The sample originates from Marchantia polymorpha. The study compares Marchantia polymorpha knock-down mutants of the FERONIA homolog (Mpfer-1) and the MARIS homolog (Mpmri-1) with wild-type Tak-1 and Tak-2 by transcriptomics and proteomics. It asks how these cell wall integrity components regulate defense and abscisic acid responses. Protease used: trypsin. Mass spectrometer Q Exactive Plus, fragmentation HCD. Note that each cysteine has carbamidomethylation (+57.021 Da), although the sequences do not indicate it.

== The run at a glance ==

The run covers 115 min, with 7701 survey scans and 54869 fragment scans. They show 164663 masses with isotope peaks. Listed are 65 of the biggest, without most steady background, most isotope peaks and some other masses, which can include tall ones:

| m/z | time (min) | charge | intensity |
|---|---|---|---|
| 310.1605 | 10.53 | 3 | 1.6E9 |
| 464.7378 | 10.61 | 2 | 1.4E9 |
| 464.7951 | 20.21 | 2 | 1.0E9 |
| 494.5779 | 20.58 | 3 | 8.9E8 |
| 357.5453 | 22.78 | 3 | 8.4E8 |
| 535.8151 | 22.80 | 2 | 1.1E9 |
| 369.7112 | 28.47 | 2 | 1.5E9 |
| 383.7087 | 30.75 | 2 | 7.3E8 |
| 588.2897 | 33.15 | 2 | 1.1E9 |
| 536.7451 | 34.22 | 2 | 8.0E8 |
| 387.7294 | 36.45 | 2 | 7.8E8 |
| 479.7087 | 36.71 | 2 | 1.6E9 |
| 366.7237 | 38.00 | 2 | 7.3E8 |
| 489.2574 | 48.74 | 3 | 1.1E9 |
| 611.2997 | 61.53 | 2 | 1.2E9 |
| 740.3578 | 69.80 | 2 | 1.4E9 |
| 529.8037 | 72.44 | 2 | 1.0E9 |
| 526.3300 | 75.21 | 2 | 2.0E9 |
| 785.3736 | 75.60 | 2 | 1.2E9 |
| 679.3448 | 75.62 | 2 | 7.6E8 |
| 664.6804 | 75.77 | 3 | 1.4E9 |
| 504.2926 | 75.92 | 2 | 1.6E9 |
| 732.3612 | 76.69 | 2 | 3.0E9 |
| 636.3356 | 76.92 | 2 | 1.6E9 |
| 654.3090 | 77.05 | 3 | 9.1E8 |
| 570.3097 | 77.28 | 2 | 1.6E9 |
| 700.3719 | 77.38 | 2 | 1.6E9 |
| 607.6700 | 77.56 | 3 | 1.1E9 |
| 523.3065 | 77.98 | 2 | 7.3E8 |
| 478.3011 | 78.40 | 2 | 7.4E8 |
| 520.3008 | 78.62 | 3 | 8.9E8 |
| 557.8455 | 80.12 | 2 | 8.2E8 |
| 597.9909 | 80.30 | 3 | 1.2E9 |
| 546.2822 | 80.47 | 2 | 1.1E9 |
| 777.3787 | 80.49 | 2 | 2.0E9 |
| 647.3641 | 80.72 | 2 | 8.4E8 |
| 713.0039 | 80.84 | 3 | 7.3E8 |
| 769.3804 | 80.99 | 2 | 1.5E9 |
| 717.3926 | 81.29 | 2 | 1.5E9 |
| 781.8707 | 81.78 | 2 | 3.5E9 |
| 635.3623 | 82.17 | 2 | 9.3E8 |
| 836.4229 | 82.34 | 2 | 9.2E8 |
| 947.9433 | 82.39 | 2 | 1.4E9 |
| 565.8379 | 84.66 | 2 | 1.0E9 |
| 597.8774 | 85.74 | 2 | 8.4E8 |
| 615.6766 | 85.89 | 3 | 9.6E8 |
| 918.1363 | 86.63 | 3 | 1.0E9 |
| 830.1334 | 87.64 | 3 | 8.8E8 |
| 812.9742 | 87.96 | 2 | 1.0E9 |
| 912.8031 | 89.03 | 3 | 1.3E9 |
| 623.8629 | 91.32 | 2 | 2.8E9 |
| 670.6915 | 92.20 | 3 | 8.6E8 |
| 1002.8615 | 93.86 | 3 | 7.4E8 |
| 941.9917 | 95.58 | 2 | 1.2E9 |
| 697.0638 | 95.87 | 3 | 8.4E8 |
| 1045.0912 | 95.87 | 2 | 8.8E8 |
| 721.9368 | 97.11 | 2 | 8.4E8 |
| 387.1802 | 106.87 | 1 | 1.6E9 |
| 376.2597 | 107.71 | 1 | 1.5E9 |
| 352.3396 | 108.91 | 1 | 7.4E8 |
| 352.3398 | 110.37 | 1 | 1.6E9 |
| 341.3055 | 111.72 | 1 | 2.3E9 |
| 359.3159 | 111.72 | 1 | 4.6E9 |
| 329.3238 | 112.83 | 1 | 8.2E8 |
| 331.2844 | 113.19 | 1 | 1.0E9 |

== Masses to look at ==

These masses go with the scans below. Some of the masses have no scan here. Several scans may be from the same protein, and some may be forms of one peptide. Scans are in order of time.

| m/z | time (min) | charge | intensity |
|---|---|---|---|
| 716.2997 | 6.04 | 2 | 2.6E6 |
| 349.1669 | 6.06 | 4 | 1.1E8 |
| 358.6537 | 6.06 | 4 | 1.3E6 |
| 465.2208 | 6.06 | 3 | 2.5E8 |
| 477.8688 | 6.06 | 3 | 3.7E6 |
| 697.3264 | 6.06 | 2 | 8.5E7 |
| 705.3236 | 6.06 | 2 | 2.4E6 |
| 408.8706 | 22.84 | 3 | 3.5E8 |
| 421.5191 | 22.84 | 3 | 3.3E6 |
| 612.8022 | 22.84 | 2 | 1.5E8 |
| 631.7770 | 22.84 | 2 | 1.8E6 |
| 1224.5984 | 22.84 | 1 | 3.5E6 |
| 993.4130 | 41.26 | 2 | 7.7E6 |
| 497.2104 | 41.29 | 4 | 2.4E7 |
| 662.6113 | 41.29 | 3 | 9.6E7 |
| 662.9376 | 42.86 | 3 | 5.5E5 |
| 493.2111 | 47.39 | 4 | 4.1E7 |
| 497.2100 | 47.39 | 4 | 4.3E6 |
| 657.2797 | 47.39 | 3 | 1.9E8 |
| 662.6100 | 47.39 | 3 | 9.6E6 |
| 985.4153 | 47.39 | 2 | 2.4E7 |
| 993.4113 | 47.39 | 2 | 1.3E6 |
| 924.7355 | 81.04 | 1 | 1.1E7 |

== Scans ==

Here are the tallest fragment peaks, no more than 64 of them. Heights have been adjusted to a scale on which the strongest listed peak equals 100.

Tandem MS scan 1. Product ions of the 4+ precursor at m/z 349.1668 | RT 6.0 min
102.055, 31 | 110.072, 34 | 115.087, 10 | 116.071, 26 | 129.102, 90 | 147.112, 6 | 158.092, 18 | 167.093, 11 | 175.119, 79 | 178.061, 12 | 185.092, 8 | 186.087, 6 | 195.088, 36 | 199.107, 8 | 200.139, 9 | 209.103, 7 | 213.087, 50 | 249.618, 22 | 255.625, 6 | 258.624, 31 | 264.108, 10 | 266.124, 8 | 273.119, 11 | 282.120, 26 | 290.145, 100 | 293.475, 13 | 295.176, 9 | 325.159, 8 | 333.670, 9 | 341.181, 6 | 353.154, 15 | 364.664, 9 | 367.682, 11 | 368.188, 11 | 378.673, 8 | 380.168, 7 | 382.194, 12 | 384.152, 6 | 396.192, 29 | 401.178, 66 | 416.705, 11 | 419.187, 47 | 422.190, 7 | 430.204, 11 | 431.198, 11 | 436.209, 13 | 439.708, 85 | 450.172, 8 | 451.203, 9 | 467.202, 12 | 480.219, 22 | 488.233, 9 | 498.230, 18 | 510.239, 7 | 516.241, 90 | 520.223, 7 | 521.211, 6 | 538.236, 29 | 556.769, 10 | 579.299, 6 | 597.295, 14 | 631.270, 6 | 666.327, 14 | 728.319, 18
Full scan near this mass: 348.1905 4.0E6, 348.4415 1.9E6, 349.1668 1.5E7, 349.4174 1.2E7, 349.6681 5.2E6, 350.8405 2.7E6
What it could be: {"SGHANAKPDPEDR": "99%"}
Protein: Peptidase C14 caspase domain-containing protein (AXG93_237s1000, A0A176VKF0)
Interpreted peaks: 175.12 (y1); 290.15 (y2); 419.19 (y3); 516.24 (y4); 258.62 (y4(2+)); 631.27 (y5); 728.32 (y6); 364.66 (y6(2+)); 556.77 (y10(2+)); 436.21 (y12(3+)); 282.12 (b3); 353.15 (b4); 467.20 (b5); 538.24 (b6); 666.33 (b7); 333.67 (b7(2+)); 382.19 (b8(2+)); 439.71 (b9(2+)); 293.48 (b9(3+)); 488.23 (b10(2+)); 158.09 (y1-NH3); 273.12 (y2-NH3); 401.18 (y3-H2O); 498.23 (y4-H2O); 249.62 (y4-H2O(2+)); 264.11 (b3-H2O); 450.17 (b5-NH3); 520.22 (b6-H2O); 521.21 (b6-NH3); 325.16 (b7-NH3(2+)); 431.20 (b9-NH3(2+)); 510.24 (a6); 167.09 (int(GH-CO)); 185.09 (int(PD-CO)); 186.09 (int(AN)); 195.09 (int(GH)); 200.14 (int(AK)); 209.10 (int(HA)); 213.09 (int(PD)); 266.12 (int(GHA)); 341.18 (int(KPD)); 380.17 (int(GHAN)); 102.06 (imm(E)); 110.07 (imm(H))

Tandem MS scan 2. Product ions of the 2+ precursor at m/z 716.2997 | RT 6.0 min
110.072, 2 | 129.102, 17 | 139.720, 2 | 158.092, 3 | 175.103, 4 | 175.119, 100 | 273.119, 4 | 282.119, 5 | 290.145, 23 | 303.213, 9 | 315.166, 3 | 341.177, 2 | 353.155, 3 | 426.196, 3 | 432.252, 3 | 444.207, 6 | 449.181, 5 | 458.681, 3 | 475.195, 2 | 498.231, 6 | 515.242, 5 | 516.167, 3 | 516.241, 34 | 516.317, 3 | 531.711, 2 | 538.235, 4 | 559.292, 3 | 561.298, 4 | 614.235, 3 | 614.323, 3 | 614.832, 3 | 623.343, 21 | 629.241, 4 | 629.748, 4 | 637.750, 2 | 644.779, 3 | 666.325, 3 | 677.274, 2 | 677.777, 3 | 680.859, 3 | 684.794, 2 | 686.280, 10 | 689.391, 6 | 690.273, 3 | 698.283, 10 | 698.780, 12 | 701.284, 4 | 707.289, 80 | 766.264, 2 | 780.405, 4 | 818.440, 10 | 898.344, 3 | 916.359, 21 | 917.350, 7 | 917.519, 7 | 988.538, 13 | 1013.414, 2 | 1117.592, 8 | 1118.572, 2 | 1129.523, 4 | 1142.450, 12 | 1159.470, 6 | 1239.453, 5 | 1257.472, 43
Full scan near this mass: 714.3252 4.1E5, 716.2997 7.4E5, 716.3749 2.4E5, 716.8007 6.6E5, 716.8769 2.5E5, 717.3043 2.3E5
Against scan 1, this peptide measures about 37.95 Da heavier. Shared peaks include that scan's b3, b4, b6, b7, y1, y2 and y4. Moved by the same mass, divided by the ion's charge: scan 1's b9(2+) to 458.68, y6 to 766.26.
What it could be: {"SGHANAKPDPEDR plus a calcium ion in place of two protons (+37.947 Da), site not determined": "90%"}
Protein: Peptidase C14 caspase domain-containing protein (AXG93_237s1000, A0A176VKF0)
Interpreted peaks: 175.12 (y1); 290.15 (y2); 516.24 (y4); 766.26 (y6); 282.12 (b3); 353.16 (b4); 538.24 (b6); 666.33 (b7); 916.36 (b9); 458.68 (b9(2+)); 1013.41 (b10); 1142.45 (b11); 1257.47 (b12); 629.24 (b12(2+)); 158.09 (y1-NH3); 273.12 (y2-NH3); 498.23 (y4-H2O); 531.71 (y9-NH3(2+)); 898.34 (b9-H2O); 1239.45 (b12-H2O); 707.29 (prec-H2O(2+)); 110.07 (imm(H)); 629.75 (b12(2+) 13C)

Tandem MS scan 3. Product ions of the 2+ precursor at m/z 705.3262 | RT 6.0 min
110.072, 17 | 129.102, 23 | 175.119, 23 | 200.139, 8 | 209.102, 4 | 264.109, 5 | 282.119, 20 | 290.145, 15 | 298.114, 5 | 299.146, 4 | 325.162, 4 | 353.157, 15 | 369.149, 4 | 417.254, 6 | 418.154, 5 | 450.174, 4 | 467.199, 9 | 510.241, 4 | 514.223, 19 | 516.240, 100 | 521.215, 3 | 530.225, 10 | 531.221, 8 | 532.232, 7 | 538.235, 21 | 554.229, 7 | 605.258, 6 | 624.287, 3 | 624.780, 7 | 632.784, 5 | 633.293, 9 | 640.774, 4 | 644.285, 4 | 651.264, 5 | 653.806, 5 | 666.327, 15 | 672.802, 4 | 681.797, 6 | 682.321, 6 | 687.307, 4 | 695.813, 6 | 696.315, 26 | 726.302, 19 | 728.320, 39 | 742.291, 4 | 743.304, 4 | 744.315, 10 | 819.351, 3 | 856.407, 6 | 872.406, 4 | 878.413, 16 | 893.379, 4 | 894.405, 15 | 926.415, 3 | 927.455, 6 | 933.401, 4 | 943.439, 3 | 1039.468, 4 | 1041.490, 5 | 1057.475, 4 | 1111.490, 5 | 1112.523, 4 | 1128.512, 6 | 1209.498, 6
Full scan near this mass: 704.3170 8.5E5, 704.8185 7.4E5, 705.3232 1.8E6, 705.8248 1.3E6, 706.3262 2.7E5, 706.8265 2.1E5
Relative to scan 1, this peptide measures about 16.00 Da heavier. The peaks in common include scan 1's b3, b4, b5, b6, b7, y1, y2 and y4. Shifted by that mass: scan 1's y6 to 744.32.
What it could be: {"SGHANAKP[+15.9949]DPEDR": "65%"}
Protein: Peptidase C14 caspase domain-containing protein (AXG93_237s1000, A0A176VKF0), if the peptide is right
Interpreted peaks: 175.12 (y1); 290.15 (y2); 516.24 (y4); 744.32 (y6); 872.41 (y7); 943.44 (y8); 1057.48 (y9); 1128.51 (y10); 633.29 (y11(2+)); 282.12 (b3); 353.16 (b4); 467.20 (b5); 538.24 (b6); 666.33 (b7); 894.41 (b9); 726.30 (y6-H2O); 926.42 (y8-NH3); 1039.47 (y9-H2O); 1111.49 (y10-NH3); 624.29 (y11-H2O(2+)); 624.78 (y11-NH3(2+)); 264.11 (b3-H2O); 450.17 (b5-NH3); 521.22 (b6-NH3); 325.16 (a4); 510.24 (a6); 696.32 (prec-H2O(2+)); 200.14 (int(AK)); 209.10 (int(HA)); 110.07 (imm(H))

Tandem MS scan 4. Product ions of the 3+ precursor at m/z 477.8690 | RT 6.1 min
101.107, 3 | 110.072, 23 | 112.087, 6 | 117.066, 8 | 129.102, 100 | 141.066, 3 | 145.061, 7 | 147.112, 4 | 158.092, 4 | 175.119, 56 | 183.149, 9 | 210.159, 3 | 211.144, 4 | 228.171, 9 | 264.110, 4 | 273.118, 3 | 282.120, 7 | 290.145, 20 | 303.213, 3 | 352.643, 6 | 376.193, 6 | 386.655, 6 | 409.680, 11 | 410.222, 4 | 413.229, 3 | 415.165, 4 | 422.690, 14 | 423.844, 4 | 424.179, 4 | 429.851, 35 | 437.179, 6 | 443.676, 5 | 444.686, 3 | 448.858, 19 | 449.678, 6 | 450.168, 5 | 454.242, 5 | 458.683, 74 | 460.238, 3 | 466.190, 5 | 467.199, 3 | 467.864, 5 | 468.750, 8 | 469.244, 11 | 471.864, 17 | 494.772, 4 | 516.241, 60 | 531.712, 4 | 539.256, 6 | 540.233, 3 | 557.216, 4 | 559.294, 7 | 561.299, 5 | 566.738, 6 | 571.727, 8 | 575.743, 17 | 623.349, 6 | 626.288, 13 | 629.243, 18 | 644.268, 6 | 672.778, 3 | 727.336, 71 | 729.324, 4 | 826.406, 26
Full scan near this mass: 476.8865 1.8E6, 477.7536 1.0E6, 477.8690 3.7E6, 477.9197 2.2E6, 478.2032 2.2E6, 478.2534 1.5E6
Same neutral mass as scan 2, at another charge and at about the same time. The peaks in common include scan 2's b3, b9(2+), b12(2+), y1, y2 and y4.
What it could be: {"SGHANAKPDPEDR with a calcium ion in place of two protons (+37.947 Da) (unlocalised)": "90%"}
Protein: Peptidase C14 caspase domain-containing protein (AXG93_237s1000, A0A176VKF0)
Interpreted peaks: 175.12 (y1); 290.15 (y2); 516.24 (y4); 575.74 (y10(2+)); 644.27 (y11(2+)); 429.85 (y11(3+)); 672.78 (y12(2+)); 448.86 (y12(3+)); 145.06 (b2); 282.12 (b3); 467.20 (b5); 458.68 (b9(2+)); 571.73 (b11(2+)); 629.24 (b12(2+)); 158.09 (y1-NH3); 273.12 (y2-NH3); 531.71 (y9-NH3(2+)); 566.74 (y10-H2O(2+)); 264.11 (b3-H2O); 449.68 (b9-H2O(2+)); 117.07 (a2); 471.86 (prec-H2O(3+)); 450.17 (int(AKPD[+37.9469])); 101.11 (imm(K)); 110.07 (imm(H)); 112.09 (imm(R-NH3))

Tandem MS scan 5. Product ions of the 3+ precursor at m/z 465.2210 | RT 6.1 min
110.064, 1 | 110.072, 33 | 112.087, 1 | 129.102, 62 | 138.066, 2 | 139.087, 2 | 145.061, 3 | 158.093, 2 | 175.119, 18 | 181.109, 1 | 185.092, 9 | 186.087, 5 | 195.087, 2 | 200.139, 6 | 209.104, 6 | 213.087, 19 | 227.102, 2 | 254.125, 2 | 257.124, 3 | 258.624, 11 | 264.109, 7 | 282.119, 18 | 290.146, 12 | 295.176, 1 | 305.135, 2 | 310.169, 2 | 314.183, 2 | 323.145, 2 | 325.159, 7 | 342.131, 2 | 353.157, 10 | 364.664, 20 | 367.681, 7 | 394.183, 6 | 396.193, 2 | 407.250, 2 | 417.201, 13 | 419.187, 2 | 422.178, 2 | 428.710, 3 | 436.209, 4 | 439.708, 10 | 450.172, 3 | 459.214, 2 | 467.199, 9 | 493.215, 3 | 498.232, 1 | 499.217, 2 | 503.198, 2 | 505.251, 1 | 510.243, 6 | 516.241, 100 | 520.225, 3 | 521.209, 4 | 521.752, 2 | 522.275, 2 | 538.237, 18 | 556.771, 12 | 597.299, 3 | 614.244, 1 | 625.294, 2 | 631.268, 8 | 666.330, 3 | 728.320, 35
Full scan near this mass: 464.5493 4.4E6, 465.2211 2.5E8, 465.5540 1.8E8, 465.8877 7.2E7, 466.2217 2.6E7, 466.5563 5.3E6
Same neutral mass as scan 1, in a different charge state and at about the same time. Shared peaks include that scan's y3, y4, y4(2+), y5, y6, y6(2+), y10(2+) and y12(3+).
What it could be: {"SGHANAKPDPEDR": "99%"}
Protein: Peptidase C14 caspase domain-containing protein (AXG93_237s1000, A0A176VKF0)
Interpreted peaks: 175.12 (y1); 290.15 (y2); 419.19 (y3); 516.24 (y4); 258.62 (y4(2+)); 631.27 (y5); 728.32 (y6); 364.66 (y6(2+)); 428.71 (y7(2+)); 556.77 (y10(2+)); 625.29 (y11(2+)); 417.20 (y11(3+)); 436.21 (y12(3+)); 145.06 (b2); 282.12 (b3); 353.16 (b4); 467.20 (b5); 538.24 (b6); 666.33 (b7); 439.71 (b9(2+)); 158.09 (y1-NH3); 498.23 (y4-H2O); 499.22 (y4-NH3); 614.24 (y5-NH3); 264.11 (b3-H2O); 450.17 (b5-NH3); 520.23 (b6-H2O); 521.21 (b6-NH3); 325.16 (b7-NH3(2+)); 254.13 (a3); 510.24 (a6); 459.21 (prec-H2O(3+)); 181.11 (int(HA-CO)); 185.09 (int(PD-CO)); 186.09 (int(AN)); 195.09 (int(GH)); 200.14 (int(AK)); 209.10 (int(HA)); 213.09 (int(PD)); 227.10 (int(PE)); 257.12 (int(ANA)); 314.18 (int(NAK)); 323.15 (int(HAN)); 342.13 (int(DPE)); 394.18 (int(HANA)); 110.07 (imm(H)); 112.09 (imm(R-NH3))

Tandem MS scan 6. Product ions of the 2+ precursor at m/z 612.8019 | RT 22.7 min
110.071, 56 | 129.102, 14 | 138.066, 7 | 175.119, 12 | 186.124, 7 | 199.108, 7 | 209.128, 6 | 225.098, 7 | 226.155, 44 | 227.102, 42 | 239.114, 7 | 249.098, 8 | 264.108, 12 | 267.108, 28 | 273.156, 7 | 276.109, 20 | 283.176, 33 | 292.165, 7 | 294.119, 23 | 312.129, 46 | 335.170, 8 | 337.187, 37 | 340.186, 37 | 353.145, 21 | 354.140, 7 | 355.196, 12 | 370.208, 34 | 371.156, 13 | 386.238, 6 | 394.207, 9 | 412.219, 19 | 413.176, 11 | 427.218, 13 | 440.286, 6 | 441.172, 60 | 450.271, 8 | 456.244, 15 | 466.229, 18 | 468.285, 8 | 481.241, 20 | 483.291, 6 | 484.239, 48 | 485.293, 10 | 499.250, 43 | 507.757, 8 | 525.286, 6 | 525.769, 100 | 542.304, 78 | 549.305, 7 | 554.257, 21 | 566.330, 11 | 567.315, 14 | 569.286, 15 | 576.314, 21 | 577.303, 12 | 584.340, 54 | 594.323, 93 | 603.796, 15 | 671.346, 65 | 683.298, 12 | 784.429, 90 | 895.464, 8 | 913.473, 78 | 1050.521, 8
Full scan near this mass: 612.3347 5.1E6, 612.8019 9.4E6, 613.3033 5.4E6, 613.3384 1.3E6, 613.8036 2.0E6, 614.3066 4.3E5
What it could be: {"SSHELEGPVNR": "99%"}
Protein: Peptidase C14 caspase domain-containing protein (AXG93_237s1000, A0A176VKF0)
Interpreted peaks: 175.12 (y1); 542.30 (y5); 671.35 (y6); 784.43 (y7); 913.47 (y8); 525.77 (y9(2+)); 569.29 (y10(2+)); 312.13 (b3); 441.17 (b4); 554.26 (b5); 683.30 (b6); 895.46 (y8-H2O); 294.12 (b3-H2O); 413.18 (a4); 603.80 (prec-H2O(2+)); 225.10 (int(SH)); 239.11 (int(HE-CO)); 249.10 (int(HE-H2O)); 267.11 (int(HE)); 354.14 (int(SHE)); 110.07 (imm(H))

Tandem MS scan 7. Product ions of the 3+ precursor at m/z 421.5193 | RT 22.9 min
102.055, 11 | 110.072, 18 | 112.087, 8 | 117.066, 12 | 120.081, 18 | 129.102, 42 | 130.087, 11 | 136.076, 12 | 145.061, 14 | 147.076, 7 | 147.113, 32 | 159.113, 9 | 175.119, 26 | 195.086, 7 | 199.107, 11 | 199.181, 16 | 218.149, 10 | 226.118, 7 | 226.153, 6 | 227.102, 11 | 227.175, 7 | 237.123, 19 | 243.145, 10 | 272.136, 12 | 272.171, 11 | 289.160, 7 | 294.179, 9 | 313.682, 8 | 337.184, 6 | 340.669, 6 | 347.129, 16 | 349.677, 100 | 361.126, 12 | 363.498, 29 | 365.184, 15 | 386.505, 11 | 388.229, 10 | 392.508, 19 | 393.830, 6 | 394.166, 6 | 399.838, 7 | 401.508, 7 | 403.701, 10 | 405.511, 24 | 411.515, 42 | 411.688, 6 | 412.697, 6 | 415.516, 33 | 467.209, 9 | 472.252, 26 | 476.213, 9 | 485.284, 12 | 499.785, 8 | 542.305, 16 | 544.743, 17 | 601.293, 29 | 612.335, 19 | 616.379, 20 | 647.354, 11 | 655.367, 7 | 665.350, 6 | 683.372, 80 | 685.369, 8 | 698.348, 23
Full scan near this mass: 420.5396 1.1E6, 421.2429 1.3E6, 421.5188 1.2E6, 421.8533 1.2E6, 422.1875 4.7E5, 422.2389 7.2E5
Against scan 6, this peptide measures about 37.95 Da heavier. Recurring here: scan 6's y1 and y5. Moved by the same mass, divided by the ion's charge: scan 6's y9(2+) to 544.74.
What it could be: {"SSHELEGPVNR and a calcium ion in place of two protons (+37.947 Da), position not fixed by the fragments": "90%"}
Protein: Peptidase C14 caspase domain-containing protein (AXG93_237s1000, A0A176VKF0)
Interpreted peaks: 175.12 (y1); 289.16 (y2); 388.23 (y3); 485.28 (y4); 243.15 (y4(2+)); 542.31 (y5); 411.69 (y7(2+)); 476.21 (y8(2+)); 544.74 (y9(2+)); 363.50 (y9(3+)); 392.51 (y10(3+)); 361.13 (b6(2+)); 272.14 (y2-NH3); 467.21 (y8-H2O(2+)); 147.08 (a2); 415.52 (prec-H2O(3+)); 102.06 (imm(E)); 110.07 (imm(H)); 112.09 (imm(R-NH3))

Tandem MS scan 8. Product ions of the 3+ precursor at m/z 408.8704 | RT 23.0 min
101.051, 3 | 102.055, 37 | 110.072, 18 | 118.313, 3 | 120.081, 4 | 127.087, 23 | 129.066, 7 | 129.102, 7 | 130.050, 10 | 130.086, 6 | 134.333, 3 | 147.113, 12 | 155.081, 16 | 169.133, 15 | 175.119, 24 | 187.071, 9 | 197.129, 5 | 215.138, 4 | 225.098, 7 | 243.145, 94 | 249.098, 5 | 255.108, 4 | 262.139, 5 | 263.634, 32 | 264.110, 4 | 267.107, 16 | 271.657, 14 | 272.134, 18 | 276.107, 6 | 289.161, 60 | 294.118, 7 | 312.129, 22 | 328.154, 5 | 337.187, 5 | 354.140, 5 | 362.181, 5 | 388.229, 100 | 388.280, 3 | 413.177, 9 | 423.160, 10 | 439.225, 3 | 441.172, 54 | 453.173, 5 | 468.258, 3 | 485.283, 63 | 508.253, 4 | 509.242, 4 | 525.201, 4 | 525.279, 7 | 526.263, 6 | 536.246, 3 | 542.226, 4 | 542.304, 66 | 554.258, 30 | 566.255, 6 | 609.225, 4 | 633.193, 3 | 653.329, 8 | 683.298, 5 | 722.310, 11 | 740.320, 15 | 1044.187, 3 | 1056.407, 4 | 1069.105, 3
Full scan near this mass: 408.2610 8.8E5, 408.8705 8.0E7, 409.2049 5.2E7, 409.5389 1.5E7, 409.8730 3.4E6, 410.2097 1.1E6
The same neutral mass as scan 6, at another charge and at about the same time. Shared peaks include scan 6's b3, b4, b5, b6, y1 and y5.
What it could be: {"SSHELEGPVNR": "99%"}
Protein: Peptidase C14 caspase domain-containing protein (AXG93_237s1000, A0A176VKF0)
Interpreted peaks: 175.12 (y1); 289.16 (y2); 388.23 (y3); 485.28 (y4); 243.15 (y4(2+)); 542.30 (y5); 271.66 (y5(2+)); 312.13 (b3); 441.17 (b4); 554.26 (b5); 683.30 (b6); 740.32 (b7); 272.13 (y2-NH3); 468.26 (y4-NH3); 525.28 (y5-NH3); 653.33 (y6-H2O); 294.12 (b3-H2O); 423.16 (b4-H2O); 536.25 (b5-H2O); 722.31 (b7-H2O); 413.18 (a4); 526.26 (a5); 127.09 (int(GP-CO)); 155.08 (int(GP)); 169.13 (int(PV-CO)); 187.07 (int(EG)); 197.13 (int(PV)); 225.10 (int(SH)); 249.10 (int(HE-H2O)); 267.11 (int(HE)); 354.14 (int(SHE)); 102.06 (imm(E)); 110.07 (imm(H))

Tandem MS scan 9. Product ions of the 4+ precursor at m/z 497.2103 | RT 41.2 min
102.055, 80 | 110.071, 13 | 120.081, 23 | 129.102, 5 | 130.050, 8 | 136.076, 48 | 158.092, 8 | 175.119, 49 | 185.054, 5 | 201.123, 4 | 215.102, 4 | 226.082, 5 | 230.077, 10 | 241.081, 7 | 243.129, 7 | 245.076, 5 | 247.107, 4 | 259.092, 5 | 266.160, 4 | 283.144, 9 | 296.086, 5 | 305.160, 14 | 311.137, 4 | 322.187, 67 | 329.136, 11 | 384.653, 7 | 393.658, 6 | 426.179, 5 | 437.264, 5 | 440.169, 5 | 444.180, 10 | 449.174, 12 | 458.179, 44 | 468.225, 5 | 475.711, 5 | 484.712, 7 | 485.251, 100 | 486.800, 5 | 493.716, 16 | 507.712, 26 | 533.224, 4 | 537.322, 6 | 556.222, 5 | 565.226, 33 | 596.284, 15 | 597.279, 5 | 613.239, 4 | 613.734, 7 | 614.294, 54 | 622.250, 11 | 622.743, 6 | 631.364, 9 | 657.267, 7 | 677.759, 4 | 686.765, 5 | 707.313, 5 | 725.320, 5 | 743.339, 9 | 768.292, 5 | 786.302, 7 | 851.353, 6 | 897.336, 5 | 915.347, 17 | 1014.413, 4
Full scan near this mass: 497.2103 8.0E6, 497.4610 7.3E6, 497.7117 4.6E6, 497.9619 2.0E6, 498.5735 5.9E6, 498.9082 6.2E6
What it could be: {"HKM[+15.9949]EDEEVDNEEYFR": "99%"}
Protein: Peptidase C14 caspase domain-containing protein (AXG93_237s1000, A0A176VKF0)
Interpreted peaks: 175.12 (y1); 322.19 (y2); 485.25 (y3); 243.13 (y3(2+)); 614.29 (y4); 743.34 (y5); 266.16 (b2); 657.27 (b5); 329.14 (b5(2+)); 786.30 (b6); 393.66 (b6(2+)); 915.35 (b7); 458.18 (b7(2+)); 1014.41 (b8); 507.71 (b8(2+)); 565.23 (b9(2+)); 622.25 (b10(2+)); 686.77 (b11(2+)); 158.09 (y1-NH3); 305.16 (y2-NH3); 468.23 (y3-NH3); 596.28 (y4-H2O); 725.32 (y5-H2O); 768.29 (b6-H2O); 384.65 (b6-H2O(2+)); 851.35 (b7-CH4SO); 897.34 (b7-H2O); 449.17 (b7-H2O(2+)); 556.22 (b9-H2O(2+)); 613.24 (b10-H2O(2+)); 613.73 (b10-NH3(2+)); 677.76 (b11-H2O(2+)); 215.10 (int(VD)); 230.08 (int(DN)); 241.08 (int(EE-H2O)); 245.08 (int(ED)); 259.09 (int(EE)); 283.14 (int(YF-CO)); 311.14 (int(YF)); 102.06 (imm(E)); 110.07 (imm(H)); 120.08 (imm(F)); 136.08 (imm(Y))

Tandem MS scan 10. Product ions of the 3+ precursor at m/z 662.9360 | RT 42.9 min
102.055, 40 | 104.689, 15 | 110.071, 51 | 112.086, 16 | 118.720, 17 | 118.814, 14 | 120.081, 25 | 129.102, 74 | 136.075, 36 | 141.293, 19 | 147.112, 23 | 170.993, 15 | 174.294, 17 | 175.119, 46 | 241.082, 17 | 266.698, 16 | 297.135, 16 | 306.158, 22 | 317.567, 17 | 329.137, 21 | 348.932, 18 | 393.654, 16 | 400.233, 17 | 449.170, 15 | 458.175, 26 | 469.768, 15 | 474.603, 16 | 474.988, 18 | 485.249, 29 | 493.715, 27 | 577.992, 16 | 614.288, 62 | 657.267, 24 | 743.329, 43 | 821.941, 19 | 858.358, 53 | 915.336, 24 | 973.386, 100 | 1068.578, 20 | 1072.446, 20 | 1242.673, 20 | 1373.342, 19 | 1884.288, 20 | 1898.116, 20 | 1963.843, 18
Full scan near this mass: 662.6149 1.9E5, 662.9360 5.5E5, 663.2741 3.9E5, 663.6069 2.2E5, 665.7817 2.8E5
Relative to scan 9, this peptide measures about 0.97 Da heavier. Recurring here: scan 9's b5(2+), b6(2+), b7, b7(2+), y1, y3, y4 and y5.
What it could be: {"HKM[+15.9949]EDEEVDN[+0.9840]EEYFR": "90%", "H[+15.9949]KMEDEEVDN[+0.9840]EEYFR": "10%"}
Protein: Peptidase C14 caspase domain-containing protein (AXG93_237s1000, A0A176VKF0)
Interpreted peaks (best match): 175.12 (y1); 485.25 (y3); 614.29 (y4); 743.33 (y5); 858.36 (y6); 973.39 (y7); 1072.45 (y8); 657.27 (b5); 329.14 (b5(2+)); 393.65 (b6(2+)); 915.34 (b7); 458.18 (b7(2+)); 449.17 (b7-H2O(2+)); 102.06 (imm(E)); 110.07 (imm(H)); 112.09 (imm(R-NH3)); 120.08 (imm(F)); 136.08 (imm(Y))

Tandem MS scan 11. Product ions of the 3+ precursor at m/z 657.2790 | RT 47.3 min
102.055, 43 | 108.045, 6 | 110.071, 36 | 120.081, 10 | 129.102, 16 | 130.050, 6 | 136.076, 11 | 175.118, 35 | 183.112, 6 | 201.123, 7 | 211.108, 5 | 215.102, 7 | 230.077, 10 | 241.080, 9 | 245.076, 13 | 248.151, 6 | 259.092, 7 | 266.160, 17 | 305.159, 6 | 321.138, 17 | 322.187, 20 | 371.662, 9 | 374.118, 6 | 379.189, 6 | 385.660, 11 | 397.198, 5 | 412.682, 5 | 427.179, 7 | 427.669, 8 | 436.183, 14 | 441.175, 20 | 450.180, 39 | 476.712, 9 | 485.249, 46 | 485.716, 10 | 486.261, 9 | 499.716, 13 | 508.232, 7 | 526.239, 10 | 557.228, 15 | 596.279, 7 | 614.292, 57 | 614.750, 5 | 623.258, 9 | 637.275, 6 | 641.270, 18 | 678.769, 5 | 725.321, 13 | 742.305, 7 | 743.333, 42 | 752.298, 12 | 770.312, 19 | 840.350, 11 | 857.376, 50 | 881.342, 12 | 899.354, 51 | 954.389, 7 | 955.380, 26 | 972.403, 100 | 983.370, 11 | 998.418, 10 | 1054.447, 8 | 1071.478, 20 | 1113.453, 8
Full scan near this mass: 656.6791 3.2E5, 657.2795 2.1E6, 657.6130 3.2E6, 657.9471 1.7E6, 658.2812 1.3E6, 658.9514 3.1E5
Relative to scan 9, the neutral mass is about 16.00 Da lighter. Shared peaks include that scan's b2, y1, y2, y3, y4 and y5. Moved by the same mass, divided by the ion's charge: that scan's b5 to 641.27, b5(2+) to 321.14, b6 to 770.31, b6(2+) to 385.66, b7 to 899.35.
What it could be: {"HKMEDEEVDNEEYFR": "99%"}
Protein: Peptidase C14 caspase domain-containing protein (AXG93_237s1000, A0A176VKF0)
Interpreted peaks: 175.12 (y1); 322.19 (y2); 485.25 (y3); 614.29 (y4); 743.33 (y5); 857.38 (y6); 972.40 (y7); 1071.48 (y8); 266.16 (b2); 397.20 (b3); 526.24 (b4); 641.27 (b5); 321.14 (b5(2+)); 770.31 (b6); 385.66 (b6(2+)); 899.35 (b7); 450.18 (b7(2+)); 998.42 (b8); 499.72 (b8(2+)); 1113.45 (b9); 557.23 (b9(2+)); 678.77 (b11(2+)); 305.16 (y2-NH3); 596.28 (y4-H2O); 725.32 (y5-H2O); 840.35 (y6-NH3); 954.39 (y7-H2O); 955.38 (y7-NH3); 1054.45 (y8-NH3); 248.15 (b2-H2O); 379.19 (b3-H2O); 508.23 (b4-H2O); 623.26 (b5-H2O); 752.30 (b6-H2O); 881.34 (b7-H2O); 441.18 (b7-H2O(2+)); 215.10 (int(VD)); 230.08 (int(DN)); 241.08 (int(EE-H2O)); 245.08 (int(ED)); 259.09 (int(EE)); 374.12 (int(EDE)); 102.06 (imm(E)); 110.07 (imm(H)); 120.08 (imm(F)); 136.08 (imm(Y))

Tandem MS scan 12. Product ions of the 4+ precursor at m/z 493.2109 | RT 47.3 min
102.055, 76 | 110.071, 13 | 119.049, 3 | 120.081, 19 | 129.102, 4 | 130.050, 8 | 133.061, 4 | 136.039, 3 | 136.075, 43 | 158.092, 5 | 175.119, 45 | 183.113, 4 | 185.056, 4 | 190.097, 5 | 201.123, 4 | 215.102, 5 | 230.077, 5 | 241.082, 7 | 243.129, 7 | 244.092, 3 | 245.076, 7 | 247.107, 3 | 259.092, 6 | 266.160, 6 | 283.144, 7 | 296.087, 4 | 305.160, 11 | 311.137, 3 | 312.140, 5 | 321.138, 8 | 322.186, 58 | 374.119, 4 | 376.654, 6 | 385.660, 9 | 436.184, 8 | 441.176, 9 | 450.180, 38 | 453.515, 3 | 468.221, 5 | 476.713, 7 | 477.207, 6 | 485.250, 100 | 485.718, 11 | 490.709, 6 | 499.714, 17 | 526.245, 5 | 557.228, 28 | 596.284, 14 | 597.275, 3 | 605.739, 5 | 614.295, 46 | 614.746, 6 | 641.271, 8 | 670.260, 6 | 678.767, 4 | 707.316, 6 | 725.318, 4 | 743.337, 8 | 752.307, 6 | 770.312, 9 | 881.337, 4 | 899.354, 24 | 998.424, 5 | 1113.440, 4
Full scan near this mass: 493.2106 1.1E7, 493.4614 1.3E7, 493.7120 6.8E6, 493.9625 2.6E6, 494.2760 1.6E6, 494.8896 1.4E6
The same neutral mass as scan 11, in a different charge state and at about the same time. The peaks in common include that scan's b9, b9(2+), b11(2+), y1, y2, y3, y4 and y5.
What it could be: {"HKMEDEEVDNEEYFR": "99%"}
Protein: Peptidase C14 caspase domain-containing protein (AXG93_237s1000, A0A176VKF0)
Interpreted peaks: 175.12 (y1); 322.19 (y2); 485.25 (y3); 243.13 (y3(2+)); 614.30 (y4); 743.34 (y5); 266.16 (b2); 526.25 (b4); 641.27 (b5); 321.14 (b5(2+)); 770.31 (b6); 385.66 (b6(2+)); 899.35 (b7); 450.18 (b7(2+)); 998.42 (b8); 499.71 (b8(2+)); 1113.44 (b9); 557.23 (b9(2+)); 678.77 (b11(2+)); 158.09 (y1-NH3); 305.16 (y2-NH3); 468.22 (y3-NH3); 596.28 (y4-H2O); 725.32 (y5-H2O); 190.10 (b3-H2O(2+)); 752.31 (b6-H2O); 376.65 (b6-H2O(2+)); 881.34 (b7-H2O); 441.18 (b7-H2O(2+)); 490.71 (b8-H2O(2+)); 605.74 (b10-NH3(2+)); 670.26 (b11-NH3(2+)); 215.10 (int(VD)); 230.08 (int(DN)); 241.08 (int(EE-H2O)); 244.09 (int(NE)); 245.08 (int(ED)); 259.09 (int(EE)); 283.14 (int(YF-CO)); 311.14 (int(YF)); 374.12 (int(EDE)); 102.06 (imm(E)); 110.07 (imm(H)); 120.08 (imm(F)); 136.08 (imm(Y))

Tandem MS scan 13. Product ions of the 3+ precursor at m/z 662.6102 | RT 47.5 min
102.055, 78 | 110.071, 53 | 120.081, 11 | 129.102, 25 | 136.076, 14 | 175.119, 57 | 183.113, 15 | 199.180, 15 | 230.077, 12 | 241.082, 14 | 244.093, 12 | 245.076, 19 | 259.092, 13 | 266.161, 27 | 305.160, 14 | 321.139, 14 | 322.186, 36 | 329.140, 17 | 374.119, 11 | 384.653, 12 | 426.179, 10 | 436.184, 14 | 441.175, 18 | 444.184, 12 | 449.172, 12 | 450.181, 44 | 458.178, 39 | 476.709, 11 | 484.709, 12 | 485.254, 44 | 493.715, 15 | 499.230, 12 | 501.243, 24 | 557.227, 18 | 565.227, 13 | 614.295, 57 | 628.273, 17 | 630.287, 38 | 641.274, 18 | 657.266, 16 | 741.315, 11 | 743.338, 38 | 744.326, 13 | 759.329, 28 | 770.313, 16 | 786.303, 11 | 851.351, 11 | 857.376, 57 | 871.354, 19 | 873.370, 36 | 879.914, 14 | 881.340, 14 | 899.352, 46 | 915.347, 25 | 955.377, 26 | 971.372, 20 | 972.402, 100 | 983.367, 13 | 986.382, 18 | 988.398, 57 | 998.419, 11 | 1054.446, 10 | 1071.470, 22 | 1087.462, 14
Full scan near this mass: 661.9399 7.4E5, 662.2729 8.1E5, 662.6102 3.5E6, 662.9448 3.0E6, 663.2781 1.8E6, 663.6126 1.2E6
Same neutral mass as scan 9, at another charge, but 6 min later. The peaks in common include that scan's b7, b7(2+), b9(2+), y1, y2, y3, y4 and y5.
What it could be: {"HKM[+15.9949]EDEEVDNEEYFR": "99%"}
Protein: Peptidase C14 caspase domain-containing protein (AXG93_237s1000, A0A176VKF0)
Interpreted peaks: 175.12 (y1); 322.19 (y2); 485.25 (y3); 614.30 (y4); 743.34 (y5); 857.38 (y6); 972.40 (y7); 1071.47 (y8); 266.16 (b2); 657.27 (b5); 329.14 (b5(2+)); 786.30 (b6); 915.35 (b7); 458.18 (b7(2+)); 565.23 (b9(2+)); 305.16 (y2-NH3); 955.38 (y7-NH3); 1054.45 (y8-NH3); 384.65 (b6-H2O(2+)); 851.35 (b7-CH4SO); 449.17 (b7-H2O(2+)); 641.27 (prec-CH4SO(3+)); 230.08 (int(DN)); 241.08 (int(EE-H2O)); 244.09 (int(NE)); 245.08 (int(ED)); 259.09 (int(EE)); 374.12 (int(EDE)); 102.06 (imm(E)); 110.07 (imm(H)); 120.08 (imm(F)); 136.08 (imm(Y))

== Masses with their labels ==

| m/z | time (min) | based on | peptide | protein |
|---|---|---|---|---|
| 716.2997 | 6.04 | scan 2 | SGHANAKPDPEDR + a calcium ion in place of two protons (+37.947 Da) (site open) | Peptidase C14 caspase domain-containing protein (A0A176VKF0) |
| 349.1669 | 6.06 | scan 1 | SGHANAKPDPEDR | Peptidase C14 caspase domain-containing protein (A0A176VKF0) |
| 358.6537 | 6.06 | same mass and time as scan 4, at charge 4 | SGHANAKPDPEDR with a calcium ion in place of two protons (+37.947 Da); the site is not settled | Peptidase C14 caspase domain-containing protein (A0A176VKF0) |
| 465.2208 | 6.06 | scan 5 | SGHANAKPDPEDR | Peptidase C14 caspase domain-containing protein (A0A176VKF0) |
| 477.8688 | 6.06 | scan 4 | SGHANAKPDPEDR, carrying a calcium ion in place of two protons (+37.947 Da) at an undetermined site | Peptidase C14 caspase domain-containing protein (A0A176VKF0) |
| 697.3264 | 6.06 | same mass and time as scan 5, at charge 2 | SGHANAKPDPEDR | Peptidase C14 caspase domain-containing protein (A0A176VKF0) |
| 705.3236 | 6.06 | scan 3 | SGHANAKP[+15.9949]DPEDR (uncertain) | Peptidase C14 caspase domain-containing protein (A0A176VKF0), if the peptide is right |
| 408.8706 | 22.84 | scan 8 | SSHELEGPVNR | Peptidase C14 caspase domain-containing protein (A0A176VKF0) |
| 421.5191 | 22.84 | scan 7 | SSHELEGPVNR plus a calcium ion in place of two protons (+37.947 Da), site not determined | Peptidase C14 caspase domain-containing protein (A0A176VKF0) |
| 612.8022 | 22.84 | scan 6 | SSHELEGPVNR | Peptidase C14 caspase domain-containing protein (A0A176VKF0) |
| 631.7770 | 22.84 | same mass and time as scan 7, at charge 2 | SSHELEGPVNR + a calcium ion in place of two protons (+37.947 Da) (site open) | Peptidase C14 caspase domain-containing protein (A0A176VKF0) |
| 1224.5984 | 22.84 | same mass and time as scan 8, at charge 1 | SSHELEGPVNR | Peptidase C14 caspase domain-containing protein (A0A176VKF0) |
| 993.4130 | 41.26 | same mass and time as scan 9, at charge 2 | HKM[+15.9949]EDEEVDNEEYFR | Peptidase C14 caspase domain-containing protein (A0A176VKF0) |
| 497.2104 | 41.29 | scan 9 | HKM[+15.9949]EDEEVDNEEYFR | Peptidase C14 caspase domain-containing protein (A0A176VKF0) |
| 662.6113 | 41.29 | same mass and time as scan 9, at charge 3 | HKM[+15.9949]EDEEVDNEEYFR | Peptidase C14 caspase domain-containing protein (A0A176VKF0) |
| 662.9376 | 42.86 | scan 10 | HKM[+15.9949]EDEEVDN[+0.9840]EEYFR (site uncertain) | Peptidase C14 caspase domain-containing protein (A0A176VKF0) |
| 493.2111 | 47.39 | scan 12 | HKMEDEEVDNEEYFR | Peptidase C14 caspase domain-containing protein (A0A176VKF0) |
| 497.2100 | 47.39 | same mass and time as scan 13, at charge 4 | HKM[+15.9949]EDEEVDNEEYFR | Peptidase C14 caspase domain-containing protein (A0A176VKF0) |
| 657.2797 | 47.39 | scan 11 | HKMEDEEVDNEEYFR | Peptidase C14 caspase domain-containing protein (A0A176VKF0) |
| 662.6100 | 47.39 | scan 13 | HKM[+15.9949]EDEEVDNEEYFR | Peptidase C14 caspase domain-containing protein (A0A176VKF0) |
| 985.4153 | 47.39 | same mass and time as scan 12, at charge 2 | HKMEDEEVDNEEYFR | Peptidase C14 caspase domain-containing protein (A0A176VKF0) |
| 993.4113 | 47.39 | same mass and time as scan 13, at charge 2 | HKM[+15.9949]EDEEVDNEEYFR | Peptidase C14 caspase domain-containing protein (A0A176VKF0) |
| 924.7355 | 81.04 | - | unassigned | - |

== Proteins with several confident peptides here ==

- Scans 1, 2, 4, 5, 6, 7, 8, 9, 10, 11, 12 and 13: 3 peptides of Peptidase C14 caspase domain-containing protein (AXG93_237s1000, A0A176VKF0). These scans cover residues 261-299 of its 389 residues. Scan 3 may belong here too.